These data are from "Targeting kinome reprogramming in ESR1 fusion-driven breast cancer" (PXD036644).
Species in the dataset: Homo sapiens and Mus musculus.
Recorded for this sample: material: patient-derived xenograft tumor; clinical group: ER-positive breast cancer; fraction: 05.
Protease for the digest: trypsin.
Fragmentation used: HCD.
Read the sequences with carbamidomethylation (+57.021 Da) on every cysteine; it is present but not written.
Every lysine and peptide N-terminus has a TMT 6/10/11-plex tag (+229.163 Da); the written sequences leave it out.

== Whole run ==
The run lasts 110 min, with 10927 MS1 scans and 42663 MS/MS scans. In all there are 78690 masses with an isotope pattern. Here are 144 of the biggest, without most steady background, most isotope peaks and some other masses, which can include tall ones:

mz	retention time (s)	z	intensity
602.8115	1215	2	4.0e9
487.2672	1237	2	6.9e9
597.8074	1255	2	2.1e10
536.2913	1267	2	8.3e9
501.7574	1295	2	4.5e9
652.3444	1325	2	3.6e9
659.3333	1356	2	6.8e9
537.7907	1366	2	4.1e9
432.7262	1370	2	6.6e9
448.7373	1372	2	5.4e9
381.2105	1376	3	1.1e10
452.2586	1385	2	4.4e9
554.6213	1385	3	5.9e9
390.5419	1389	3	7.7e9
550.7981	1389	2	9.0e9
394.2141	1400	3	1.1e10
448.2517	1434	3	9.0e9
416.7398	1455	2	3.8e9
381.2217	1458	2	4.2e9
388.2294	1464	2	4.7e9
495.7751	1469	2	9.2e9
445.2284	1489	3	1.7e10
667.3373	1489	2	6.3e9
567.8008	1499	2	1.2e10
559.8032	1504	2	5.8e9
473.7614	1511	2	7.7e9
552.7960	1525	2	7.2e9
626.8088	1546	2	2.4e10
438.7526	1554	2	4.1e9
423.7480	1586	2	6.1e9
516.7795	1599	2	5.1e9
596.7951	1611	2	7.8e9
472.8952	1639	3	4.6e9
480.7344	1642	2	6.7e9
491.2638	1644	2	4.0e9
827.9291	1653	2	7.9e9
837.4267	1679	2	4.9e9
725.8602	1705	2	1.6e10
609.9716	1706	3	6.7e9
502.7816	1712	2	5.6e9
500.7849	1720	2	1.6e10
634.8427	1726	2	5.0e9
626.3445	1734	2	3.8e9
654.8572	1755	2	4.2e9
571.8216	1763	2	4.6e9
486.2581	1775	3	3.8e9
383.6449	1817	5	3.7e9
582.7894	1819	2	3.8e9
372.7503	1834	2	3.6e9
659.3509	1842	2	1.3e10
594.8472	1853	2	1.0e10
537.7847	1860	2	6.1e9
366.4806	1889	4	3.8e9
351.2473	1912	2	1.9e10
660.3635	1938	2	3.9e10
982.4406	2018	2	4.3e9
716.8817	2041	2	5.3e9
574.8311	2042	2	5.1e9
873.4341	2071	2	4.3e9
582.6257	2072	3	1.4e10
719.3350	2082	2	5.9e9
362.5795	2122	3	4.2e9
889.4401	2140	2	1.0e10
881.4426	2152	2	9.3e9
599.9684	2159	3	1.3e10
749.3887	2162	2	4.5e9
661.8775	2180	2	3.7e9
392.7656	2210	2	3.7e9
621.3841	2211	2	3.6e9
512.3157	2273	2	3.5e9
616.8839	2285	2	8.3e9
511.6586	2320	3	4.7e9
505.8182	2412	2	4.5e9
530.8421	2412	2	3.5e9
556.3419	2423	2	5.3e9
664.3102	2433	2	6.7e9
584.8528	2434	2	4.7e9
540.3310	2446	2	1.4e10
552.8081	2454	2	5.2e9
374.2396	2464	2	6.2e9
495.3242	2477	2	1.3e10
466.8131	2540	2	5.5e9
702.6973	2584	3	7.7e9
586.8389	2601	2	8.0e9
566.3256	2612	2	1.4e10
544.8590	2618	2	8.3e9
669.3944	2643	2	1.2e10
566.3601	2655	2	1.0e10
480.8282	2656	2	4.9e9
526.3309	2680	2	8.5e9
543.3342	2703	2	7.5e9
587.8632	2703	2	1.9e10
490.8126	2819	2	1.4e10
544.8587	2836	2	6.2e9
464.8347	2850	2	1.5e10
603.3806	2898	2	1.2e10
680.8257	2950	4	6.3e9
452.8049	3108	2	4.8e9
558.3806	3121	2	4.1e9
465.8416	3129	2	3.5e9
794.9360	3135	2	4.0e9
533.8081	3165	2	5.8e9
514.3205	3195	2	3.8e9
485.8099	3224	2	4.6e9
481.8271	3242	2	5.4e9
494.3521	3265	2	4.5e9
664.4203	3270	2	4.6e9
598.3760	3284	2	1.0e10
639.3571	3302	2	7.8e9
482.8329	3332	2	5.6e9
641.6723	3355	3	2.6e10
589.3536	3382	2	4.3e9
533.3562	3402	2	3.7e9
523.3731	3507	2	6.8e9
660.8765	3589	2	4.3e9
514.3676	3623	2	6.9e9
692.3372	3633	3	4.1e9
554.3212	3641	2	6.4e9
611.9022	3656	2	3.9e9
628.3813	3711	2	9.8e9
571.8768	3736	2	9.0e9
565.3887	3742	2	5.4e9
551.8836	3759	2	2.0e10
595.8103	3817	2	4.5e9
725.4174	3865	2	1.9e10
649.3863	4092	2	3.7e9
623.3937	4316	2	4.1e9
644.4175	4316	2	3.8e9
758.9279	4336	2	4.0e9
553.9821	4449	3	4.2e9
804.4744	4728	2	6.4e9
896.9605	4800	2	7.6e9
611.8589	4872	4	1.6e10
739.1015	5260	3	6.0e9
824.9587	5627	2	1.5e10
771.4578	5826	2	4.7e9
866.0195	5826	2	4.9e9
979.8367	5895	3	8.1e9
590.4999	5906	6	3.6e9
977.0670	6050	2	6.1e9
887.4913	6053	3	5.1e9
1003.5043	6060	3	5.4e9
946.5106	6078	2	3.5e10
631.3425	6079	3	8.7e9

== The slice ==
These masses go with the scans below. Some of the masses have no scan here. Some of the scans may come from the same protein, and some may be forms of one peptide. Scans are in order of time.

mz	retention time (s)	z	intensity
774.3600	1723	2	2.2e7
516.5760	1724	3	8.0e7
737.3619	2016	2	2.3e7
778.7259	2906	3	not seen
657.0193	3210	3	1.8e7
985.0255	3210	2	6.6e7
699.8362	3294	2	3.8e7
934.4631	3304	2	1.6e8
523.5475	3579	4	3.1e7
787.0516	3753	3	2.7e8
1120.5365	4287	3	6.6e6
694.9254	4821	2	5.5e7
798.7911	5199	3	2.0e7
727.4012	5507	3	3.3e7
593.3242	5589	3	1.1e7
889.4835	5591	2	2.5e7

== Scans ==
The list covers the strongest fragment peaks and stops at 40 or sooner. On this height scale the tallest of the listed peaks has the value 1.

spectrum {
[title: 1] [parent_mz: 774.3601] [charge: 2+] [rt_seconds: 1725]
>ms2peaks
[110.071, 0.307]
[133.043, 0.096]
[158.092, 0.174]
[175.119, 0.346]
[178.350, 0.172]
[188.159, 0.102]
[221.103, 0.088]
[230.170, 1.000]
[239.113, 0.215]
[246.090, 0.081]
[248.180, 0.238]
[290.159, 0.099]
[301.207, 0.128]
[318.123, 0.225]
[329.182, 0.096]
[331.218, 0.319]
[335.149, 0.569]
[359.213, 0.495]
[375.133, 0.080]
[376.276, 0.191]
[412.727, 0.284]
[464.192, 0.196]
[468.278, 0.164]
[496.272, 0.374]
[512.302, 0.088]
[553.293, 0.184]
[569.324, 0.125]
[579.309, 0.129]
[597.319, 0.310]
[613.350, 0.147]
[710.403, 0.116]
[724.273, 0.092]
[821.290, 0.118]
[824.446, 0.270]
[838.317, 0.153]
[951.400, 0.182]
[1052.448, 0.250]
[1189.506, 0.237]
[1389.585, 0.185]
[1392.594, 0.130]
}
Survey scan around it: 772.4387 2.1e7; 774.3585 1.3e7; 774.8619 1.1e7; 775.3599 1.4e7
What it could be:
1. EHTINMEECR (confidence 0.99)
Labelled peaks:
ion	m/z
y1	175.12
y2	335.15
y3	464.19
y5	724.27
y6	838.32
y7	951.40
y8	1052.45
y9	1189.51
b1	359.21
b2	496.27
b3	597.32
b4	710.40
b5	824.45
b5++	412.73
y1-NH3	158.09
y2-NH3	318.12
y6-NH3	821.29
b3-H2O	579.31
a1	331.22
a2	468.28
a3	569.32
int HT-H2O	221.10
int HT	239.11
int NM	246.09
int TIN	329.18
int NME	375.13
Imm-H	110.07
Imm-C(cam)	133.04
cleaved tag	230.17

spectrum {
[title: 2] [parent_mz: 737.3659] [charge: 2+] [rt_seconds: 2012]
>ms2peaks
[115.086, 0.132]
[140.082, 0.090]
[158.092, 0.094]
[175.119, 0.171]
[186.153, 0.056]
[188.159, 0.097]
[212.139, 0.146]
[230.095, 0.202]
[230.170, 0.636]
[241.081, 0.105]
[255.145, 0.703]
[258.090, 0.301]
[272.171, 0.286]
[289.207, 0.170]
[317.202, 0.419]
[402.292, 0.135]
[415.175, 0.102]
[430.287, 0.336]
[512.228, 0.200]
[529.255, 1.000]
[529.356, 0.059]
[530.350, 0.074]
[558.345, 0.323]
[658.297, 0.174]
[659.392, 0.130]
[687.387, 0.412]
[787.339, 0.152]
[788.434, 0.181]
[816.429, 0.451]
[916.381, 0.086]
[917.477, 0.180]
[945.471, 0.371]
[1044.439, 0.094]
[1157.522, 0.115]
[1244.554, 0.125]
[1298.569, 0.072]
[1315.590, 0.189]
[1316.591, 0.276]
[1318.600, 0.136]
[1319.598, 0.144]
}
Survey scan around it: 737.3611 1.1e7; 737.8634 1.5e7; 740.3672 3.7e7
What it could be:
1. SLQEEEPCPR (confidence 0.99)
Labelled peaks:
ion	m/z
y1	175.12
y2	272.17
y4	529.26
y5	658.30
y6	787.34
y7	916.38
y8	1044.44
y9	1157.52
b1	317.20
b2	430.29
b3	558.35
b4	687.39
b5	816.43
b6	945.47
y1-NH3	158.09
y2-NH3	255.15
y3-NH3	415.18
y4-NH3	512.23
a1	289.21
a2	402.29
a3	530.35
a4	659.39
a5	788.43
a6	917.48
int PC-CO	230.10
int PC	258.09
cleaved tag	230.17

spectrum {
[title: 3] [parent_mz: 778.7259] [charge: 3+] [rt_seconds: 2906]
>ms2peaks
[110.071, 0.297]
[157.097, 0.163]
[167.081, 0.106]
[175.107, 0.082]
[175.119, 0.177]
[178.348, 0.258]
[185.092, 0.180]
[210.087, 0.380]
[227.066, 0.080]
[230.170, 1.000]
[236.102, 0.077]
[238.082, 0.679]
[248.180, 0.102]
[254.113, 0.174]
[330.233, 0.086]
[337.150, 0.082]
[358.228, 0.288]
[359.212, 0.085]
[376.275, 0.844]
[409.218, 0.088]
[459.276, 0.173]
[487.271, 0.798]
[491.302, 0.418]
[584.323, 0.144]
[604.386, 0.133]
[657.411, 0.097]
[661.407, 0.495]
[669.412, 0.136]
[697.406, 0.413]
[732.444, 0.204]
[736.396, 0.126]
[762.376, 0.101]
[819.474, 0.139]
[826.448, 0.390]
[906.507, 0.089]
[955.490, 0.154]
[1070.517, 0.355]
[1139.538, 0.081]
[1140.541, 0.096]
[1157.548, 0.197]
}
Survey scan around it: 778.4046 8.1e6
What it could be:
1. QEPLEEDSPSSSSAGLDK (confidence 0.99)
Labelled peaks:
ion	m/z
y1	376.28
y2	491.30
y3	604.39
y4	661.41
y5	732.44
y6	819.47
y7	906.51
b1	358.23
b2	487.27
b3	584.32
b4	697.41
b5	826.45
b6	955.49
b7	1070.52
b8	1157.55
b8-H2O	1139.54
a1	330.23
a2	459.28
a4	669.41
int SP-CO	157.10
int SP-H2O	167.08
int SP	185.09
cleaved tag	230.17
b8-H2O isotope	1140.54

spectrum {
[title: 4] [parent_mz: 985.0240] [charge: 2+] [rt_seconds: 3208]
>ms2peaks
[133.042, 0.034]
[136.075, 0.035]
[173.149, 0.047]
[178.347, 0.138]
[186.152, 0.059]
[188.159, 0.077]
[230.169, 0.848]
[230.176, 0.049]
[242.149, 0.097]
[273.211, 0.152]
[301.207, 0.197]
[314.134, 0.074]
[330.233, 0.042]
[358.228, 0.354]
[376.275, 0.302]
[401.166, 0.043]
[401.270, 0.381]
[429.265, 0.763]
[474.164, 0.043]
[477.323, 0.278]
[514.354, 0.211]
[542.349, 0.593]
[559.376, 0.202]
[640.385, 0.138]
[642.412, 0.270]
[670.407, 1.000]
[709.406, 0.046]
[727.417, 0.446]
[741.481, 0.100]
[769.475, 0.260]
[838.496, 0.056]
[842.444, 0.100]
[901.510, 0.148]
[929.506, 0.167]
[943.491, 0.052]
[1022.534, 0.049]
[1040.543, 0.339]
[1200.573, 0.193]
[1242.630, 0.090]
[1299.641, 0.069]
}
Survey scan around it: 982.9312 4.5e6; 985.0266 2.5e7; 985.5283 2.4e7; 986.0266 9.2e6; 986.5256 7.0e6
What it could be:
1. AGALQVCPTDSYTK (confidence 0.99)
Labelled peaks:
ion	m/z
y1	376.28
y2	477.32
y3	640.39
y4	727.42
y5	842.44
y6	943.49
y7	1040.54
y8	1200.57
y9	1299.64
b1	301.21
b2	358.23
b3	429.27
b4	542.35
b5	670.41
b6	769.48
b7	929.51
b10	1242.63
y4-H2O	709.41
y7-H2O	1022.53
a1	273.21
a2	330.23
a3	401.27
a4	514.35
a5	642.41
a6	741.48
a7	901.51
int LQ	242.15
int PTD	314.13
int PTDS	401.17
int CPTD	474.16
Imm-C(cam)	133.04
Imm-Y	136.08
cleaved tag	230.17

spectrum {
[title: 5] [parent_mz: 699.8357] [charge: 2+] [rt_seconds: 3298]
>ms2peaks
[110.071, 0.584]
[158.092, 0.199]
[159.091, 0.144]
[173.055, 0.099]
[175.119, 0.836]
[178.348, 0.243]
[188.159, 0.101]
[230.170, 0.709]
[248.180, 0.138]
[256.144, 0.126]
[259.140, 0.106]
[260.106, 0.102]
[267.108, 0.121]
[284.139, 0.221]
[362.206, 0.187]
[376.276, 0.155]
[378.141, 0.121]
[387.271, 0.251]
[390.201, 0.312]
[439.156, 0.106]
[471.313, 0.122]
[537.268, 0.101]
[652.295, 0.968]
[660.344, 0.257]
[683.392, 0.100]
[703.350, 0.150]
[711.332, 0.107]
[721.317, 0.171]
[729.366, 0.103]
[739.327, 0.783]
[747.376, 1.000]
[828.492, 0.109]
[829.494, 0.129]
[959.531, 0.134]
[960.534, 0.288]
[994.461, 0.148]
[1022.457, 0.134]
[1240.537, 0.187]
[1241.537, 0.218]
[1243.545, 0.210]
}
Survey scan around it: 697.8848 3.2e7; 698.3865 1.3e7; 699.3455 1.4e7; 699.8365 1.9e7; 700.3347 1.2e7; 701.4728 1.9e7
What it could be:
1. CFDSPWTTR (confidence 0.99)
Labelled peaks:
ion	m/z
y1	175.12
y5	660.34
y6	747.38
b1	390.20
b2	537.27
b3	652.30
b4	739.33
b6	1022.46
y1-NH3	158.09
y2-NH3	259.14
y6-H2O	729.37
b4-H2O	721.32
a1	362.21
a4	711.33
a6	994.46
int PW-CO	256.14
int PW	284.14
Imm-W	159.09
cleaved tag	230.17

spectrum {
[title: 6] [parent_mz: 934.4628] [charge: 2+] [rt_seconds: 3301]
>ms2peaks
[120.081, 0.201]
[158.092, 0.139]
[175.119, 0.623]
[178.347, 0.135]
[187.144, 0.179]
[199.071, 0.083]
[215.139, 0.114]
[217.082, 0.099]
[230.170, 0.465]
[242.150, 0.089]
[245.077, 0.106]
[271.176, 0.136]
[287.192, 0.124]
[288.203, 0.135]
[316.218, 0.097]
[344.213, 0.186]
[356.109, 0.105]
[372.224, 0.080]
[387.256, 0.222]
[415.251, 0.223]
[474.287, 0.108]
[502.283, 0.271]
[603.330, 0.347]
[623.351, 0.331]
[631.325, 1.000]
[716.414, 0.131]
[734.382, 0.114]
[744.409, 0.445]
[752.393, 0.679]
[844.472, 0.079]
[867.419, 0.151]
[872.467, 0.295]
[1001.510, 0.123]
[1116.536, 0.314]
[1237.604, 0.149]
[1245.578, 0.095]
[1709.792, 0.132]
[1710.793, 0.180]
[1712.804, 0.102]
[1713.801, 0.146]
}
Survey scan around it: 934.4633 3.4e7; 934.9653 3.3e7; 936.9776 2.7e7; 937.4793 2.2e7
What it could be:
1. GGASELQEDESFTLR (confidence 0.99)
Labelled peaks:
ion	m/z
y1	175.12
y2	288.20
y5	623.35
y6	752.39
y7	867.42
y10	1237.60
b1	287.19
b2	344.21
b3	415.25
b4	502.28
b5	631.33
b6	744.41
b7	872.47
b8	1001.51
b9	1116.54
b10	1245.58
y1-NH3	158.09
y2-NH3	271.18
y3-NH3	372.22
y6-H2O	734.38
a2	316.22
a3	387.26
a4	474.29
a5	603.33
a6	716.41
a7	844.47
int TL-CO	187.14
int SE-H2O	199.07
int TL	215.14
int SE	217.08
int LQ	242.15
int ED	245.08
Imm-F	120.08
cleaved tag	230.17

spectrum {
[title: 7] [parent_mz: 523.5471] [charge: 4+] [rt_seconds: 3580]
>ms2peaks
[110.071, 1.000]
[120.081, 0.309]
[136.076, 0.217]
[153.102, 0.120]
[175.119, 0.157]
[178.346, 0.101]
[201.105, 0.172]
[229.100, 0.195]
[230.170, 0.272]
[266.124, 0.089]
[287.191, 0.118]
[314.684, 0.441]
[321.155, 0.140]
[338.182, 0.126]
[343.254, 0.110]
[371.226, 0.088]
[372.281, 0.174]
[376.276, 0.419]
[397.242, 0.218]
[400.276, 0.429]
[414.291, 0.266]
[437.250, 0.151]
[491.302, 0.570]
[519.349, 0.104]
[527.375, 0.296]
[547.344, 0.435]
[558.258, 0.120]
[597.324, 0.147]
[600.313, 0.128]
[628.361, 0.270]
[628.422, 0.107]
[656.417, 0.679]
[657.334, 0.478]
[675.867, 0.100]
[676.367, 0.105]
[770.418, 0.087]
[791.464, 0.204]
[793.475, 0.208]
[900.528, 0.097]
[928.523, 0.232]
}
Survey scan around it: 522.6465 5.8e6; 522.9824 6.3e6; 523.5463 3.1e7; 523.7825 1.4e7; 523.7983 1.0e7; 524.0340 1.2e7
What it could be:
1. IALEHPMLTDIHDK (confidence 0.99)
Labelled peaks:
ion	m/z
y1	376.28
y2	491.30
y3	628.36
y3++	314.68
y4++	371.23
b1	343.25
b2	414.29
b3	527.38
b4	656.42
b5	793.48
b5++	397.24
b10++	675.87
a4	628.42
int PM-CO	201.11
int PM	229.10
int PMLTD	558.26
Imm-H	110.07
cleaved tag	230.17
b10++ isotope	676.37
Looks chimeric with: GLFPFHHQQIGYVYR (4+), giving y1 175.12, y2 338.18, b2 400.28, y3 437.25, b3 547.34, y4 600.31, y5 657.33, y6 770.42, b5 791.46, b6 928.52

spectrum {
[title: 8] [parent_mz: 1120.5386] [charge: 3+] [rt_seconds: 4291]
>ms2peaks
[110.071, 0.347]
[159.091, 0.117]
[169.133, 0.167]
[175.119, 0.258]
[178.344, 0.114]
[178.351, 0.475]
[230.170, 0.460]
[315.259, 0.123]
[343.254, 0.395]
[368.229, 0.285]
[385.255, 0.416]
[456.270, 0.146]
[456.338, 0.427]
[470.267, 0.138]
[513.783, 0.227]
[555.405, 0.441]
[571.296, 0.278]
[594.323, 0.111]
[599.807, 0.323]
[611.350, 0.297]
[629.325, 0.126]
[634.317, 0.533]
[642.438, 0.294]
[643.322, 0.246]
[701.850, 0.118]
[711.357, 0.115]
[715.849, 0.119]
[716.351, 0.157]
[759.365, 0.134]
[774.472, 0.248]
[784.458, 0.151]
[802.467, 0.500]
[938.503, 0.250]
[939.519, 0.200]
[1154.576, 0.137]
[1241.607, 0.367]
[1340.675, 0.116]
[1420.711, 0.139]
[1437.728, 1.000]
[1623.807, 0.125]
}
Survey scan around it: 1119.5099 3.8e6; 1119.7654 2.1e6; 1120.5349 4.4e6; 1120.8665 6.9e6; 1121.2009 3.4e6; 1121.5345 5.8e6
What it could be:
1. LLVSCHSDGSYCQWPVSSEAQQPEPLR (confidence 0.99)
Labelled peaks:
ion	m/z
y1	175.12
y3	385.26
y5	611.35
y8	938.50
y10	1154.58
y11	1241.61
y12	1340.68
y13	1437.73
y14	1623.81
b1	343.25
b2	456.34
b3	555.41
b4	642.44
b5	802.47
b6	939.52
b6++	470.27
b7++	513.78
b8++	571.30
b9++	599.81
b10++	643.32
y3-NH3	368.23
y5-NH3	594.32
y13-NH3	1420.71
b5-H2O	784.46
b10-H2O++	634.32
b11-H2O++	715.85
a1	315.26
a5	774.47
Imm-H	110.07
Imm-W	159.09
cleaved tag	230.17
b11-H2O++ isotope	716.35

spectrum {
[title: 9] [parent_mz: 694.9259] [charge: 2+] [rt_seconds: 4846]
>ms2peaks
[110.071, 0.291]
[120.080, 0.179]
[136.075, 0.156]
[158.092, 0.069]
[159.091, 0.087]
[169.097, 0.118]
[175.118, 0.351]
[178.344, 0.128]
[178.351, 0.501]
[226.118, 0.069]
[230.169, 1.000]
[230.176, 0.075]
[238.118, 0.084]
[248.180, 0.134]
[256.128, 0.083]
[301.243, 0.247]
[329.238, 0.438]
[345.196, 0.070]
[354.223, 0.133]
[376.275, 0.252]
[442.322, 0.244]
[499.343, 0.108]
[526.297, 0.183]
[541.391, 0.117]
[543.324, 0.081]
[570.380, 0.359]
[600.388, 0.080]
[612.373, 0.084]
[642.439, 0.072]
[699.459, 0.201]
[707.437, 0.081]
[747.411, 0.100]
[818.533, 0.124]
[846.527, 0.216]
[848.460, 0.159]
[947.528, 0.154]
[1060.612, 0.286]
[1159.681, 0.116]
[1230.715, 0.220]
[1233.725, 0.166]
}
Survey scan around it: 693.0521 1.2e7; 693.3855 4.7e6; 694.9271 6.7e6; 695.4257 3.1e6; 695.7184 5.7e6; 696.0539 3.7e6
What it could be:
1. VLVTGFPASLR (confidence 0.99)
Labelled peaks:
ion	m/z
y1	175.12
y5	543.32
y7	747.41
y8	848.46
y9	947.53
y10	1060.61
b1	329.24
b2	442.32
b3	541.39
b4	642.44
b5	699.46
b6	846.53
y1-NH3	158.09
y5-NH3	526.30
a1	301.24
a6	818.53
int PA	169.10
int PAS-H2O	238.12
int PAS	256.13
Imm-F	120.08
cleaved tag	230.17

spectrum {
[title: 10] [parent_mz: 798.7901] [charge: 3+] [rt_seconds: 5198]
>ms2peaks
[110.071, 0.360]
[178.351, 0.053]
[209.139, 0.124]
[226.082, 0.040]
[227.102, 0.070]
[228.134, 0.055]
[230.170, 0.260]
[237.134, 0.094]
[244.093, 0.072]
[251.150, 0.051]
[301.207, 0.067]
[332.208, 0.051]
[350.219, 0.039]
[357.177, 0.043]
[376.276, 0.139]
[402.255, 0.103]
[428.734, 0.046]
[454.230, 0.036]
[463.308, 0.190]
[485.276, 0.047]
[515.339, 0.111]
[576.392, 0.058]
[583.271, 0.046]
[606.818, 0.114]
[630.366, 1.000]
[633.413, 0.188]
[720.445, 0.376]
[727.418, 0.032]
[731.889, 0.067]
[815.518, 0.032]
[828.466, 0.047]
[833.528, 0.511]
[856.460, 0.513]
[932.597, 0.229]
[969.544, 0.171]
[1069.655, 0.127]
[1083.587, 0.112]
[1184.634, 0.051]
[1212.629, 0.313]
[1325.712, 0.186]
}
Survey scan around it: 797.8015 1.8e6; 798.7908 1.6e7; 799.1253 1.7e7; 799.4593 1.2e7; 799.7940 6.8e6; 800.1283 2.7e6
What it could be:
1. ATIDPELNEIHVLSGLSK (confidence 0.99)
Labelled peaks:
ion	m/z
y1	376.28
y2	463.31
y3	576.39
y4	633.41
y5	720.45
y6	833.53
y7	932.60
y8	1069.66
b1	301.21
b2	402.26
b3	515.34
b4	630.37
b5	727.42
b6	856.46
b7	969.54
b8	1083.59
b9	1212.63
b10	1325.71
b11++	731.89
y6-H2O	815.52
a6	828.47
a9	1184.63
int HV-CO	209.14
int NE-H2O	226.08
int PE	227.10
int LN	228.13
int HV	237.13
int NE	244.09
int IH	251.15
int IHV	350.22
int ELN	357.18
int PELN	454.23
int PELNE	583.27
Imm-H	110.07
cleaved tag	230.17

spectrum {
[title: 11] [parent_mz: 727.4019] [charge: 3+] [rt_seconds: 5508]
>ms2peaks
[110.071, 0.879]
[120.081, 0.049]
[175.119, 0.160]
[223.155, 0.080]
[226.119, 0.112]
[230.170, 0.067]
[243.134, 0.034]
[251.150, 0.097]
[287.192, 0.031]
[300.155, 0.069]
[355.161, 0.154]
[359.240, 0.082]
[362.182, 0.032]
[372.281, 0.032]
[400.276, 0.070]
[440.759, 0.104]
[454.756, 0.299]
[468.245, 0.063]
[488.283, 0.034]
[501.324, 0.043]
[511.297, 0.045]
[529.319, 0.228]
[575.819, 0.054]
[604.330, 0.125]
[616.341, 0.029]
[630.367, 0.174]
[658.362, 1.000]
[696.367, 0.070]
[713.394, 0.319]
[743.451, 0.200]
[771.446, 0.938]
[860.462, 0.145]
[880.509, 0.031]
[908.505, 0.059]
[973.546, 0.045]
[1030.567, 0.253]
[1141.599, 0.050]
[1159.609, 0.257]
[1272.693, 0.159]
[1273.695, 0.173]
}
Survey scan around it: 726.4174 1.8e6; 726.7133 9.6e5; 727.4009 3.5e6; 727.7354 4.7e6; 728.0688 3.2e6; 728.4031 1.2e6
What it could be:
1. GLEELHLEGLFPQELAR (confidence 0.99)
Labelled peaks:
ion	m/z
y1	175.12
y3	359.24
y4	488.28
y5	616.34
y6	713.39
y7	860.46
y8	973.55
y9	1030.57
y10	1159.61
y11	1272.69
b1	287.19
b2	400.28
b3	529.32
b4	658.36
b5	771.45
b6	908.51
b6++	454.76
b7++	511.30
b8++	575.82
b9++	604.33
y6-NH3	696.37
y10-H2O	1141.60
a2	372.28
a3	501.32
a4	630.37
a5	743.45
a6	880.51
int LH-CO	223.16
int PQ	226.12
int LE	243.13
int LH	251.15
int LEG	300.16
int PQE	355.16
int PQEL	468.25
Imm-H	110.07
Imm-F	120.08
cleaved tag	230.17
y11 isotope	1273.70

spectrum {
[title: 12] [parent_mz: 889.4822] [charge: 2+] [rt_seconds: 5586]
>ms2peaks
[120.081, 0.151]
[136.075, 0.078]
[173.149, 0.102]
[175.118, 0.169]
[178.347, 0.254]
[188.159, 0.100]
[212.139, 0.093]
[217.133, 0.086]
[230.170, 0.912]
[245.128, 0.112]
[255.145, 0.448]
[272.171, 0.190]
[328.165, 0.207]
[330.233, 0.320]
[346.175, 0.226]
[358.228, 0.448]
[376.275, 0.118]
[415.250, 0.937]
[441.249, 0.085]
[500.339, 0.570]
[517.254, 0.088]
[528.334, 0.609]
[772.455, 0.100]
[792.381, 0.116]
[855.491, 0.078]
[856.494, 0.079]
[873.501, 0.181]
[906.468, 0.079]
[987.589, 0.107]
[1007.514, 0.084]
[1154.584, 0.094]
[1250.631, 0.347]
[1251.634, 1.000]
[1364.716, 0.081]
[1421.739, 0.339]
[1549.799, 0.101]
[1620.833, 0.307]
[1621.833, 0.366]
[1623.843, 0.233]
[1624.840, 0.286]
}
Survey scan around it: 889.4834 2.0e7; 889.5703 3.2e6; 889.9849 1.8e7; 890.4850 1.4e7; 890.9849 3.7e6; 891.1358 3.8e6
What it could be:
1. QGLPFTIFQGGMPR (confidence 0.99)
Labelled peaks:
ion	m/z
y1	175.12
y2	272.17
y5	517.25
y7	792.38
y11	1250.63
b1	358.23
b2	415.25
b3	528.33
b5	772.46
b6	873.50
y2-NH3	255.15
b6-H2O	855.49
a1	330.23
a3	500.34
int PF-CO	217.13
int PF	245.13
int PFT-H2O	328.17
int PFT	346.18
Imm-F	120.08
cleaved tag	230.17
b6-H2O isotope	856.49

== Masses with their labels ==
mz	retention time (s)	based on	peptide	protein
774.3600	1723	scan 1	EHTINMEECR	IFI35
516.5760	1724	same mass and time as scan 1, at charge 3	EHTINMEECR	IFI35
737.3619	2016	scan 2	SLQEEEPCPR	MKLN1
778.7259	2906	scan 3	QEPLEEDSPSSSSAGLDK	FOSL2
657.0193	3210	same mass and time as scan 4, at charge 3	AGALQVCPTDSYTK	TLN2
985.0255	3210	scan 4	AGALQVCPTDSYTK	TLN2
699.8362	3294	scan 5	CFDSPWTTR	LRRC8E (or a close relative)
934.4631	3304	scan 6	GGASELQEDESFTLR	LLGL2
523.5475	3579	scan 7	IALEHPMLTDIHDK	MKLN1
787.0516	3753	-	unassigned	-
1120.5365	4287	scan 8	LLVSCHSDGSYCQWPVSSEAQQPEPLR	LLGL2
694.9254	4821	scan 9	VLVTGFPASLR	IFI35
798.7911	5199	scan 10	ATIDPELNEIHVLSGLSK	MKLN1
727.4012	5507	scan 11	GLEELHLEGLFPQELAR	LRRC8E
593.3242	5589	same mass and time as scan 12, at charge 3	QGLPFTIFQGGMPR	LLGL2
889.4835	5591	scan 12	QGLPFTIFQGGMPR	LLGL2

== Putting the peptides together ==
- Scans 1 and 9: 2 peptides of Interferon-induced 35 kDa protein (IFI35, P80217). These scans cover residues 99-108 and 135-145 of its 286 residues.
- Scans 2, 7 and 10: 3 peptides of Muskelin (MKLN1, Q9UL63). These scans cover residues 202-215, 518-535 and 575-584 of its 735 residues.
- Scans 5 and 11: 2 peptides of Volume-regulated anion channel subunit LRRC8E (LRRC8E, Q6NSJ5). These scans cover residues 156-164 and 508-524 of its 796 residues. 1 of the peptides could also come from a close relative.
- Scans 6, 8 and 12: 3 peptides of LLGL scribble cell polarity complex component 2 (LLGL2, Q6P1M3). These scans cover residues 106-120, 244-270 and 293-306 of its 1020 residues.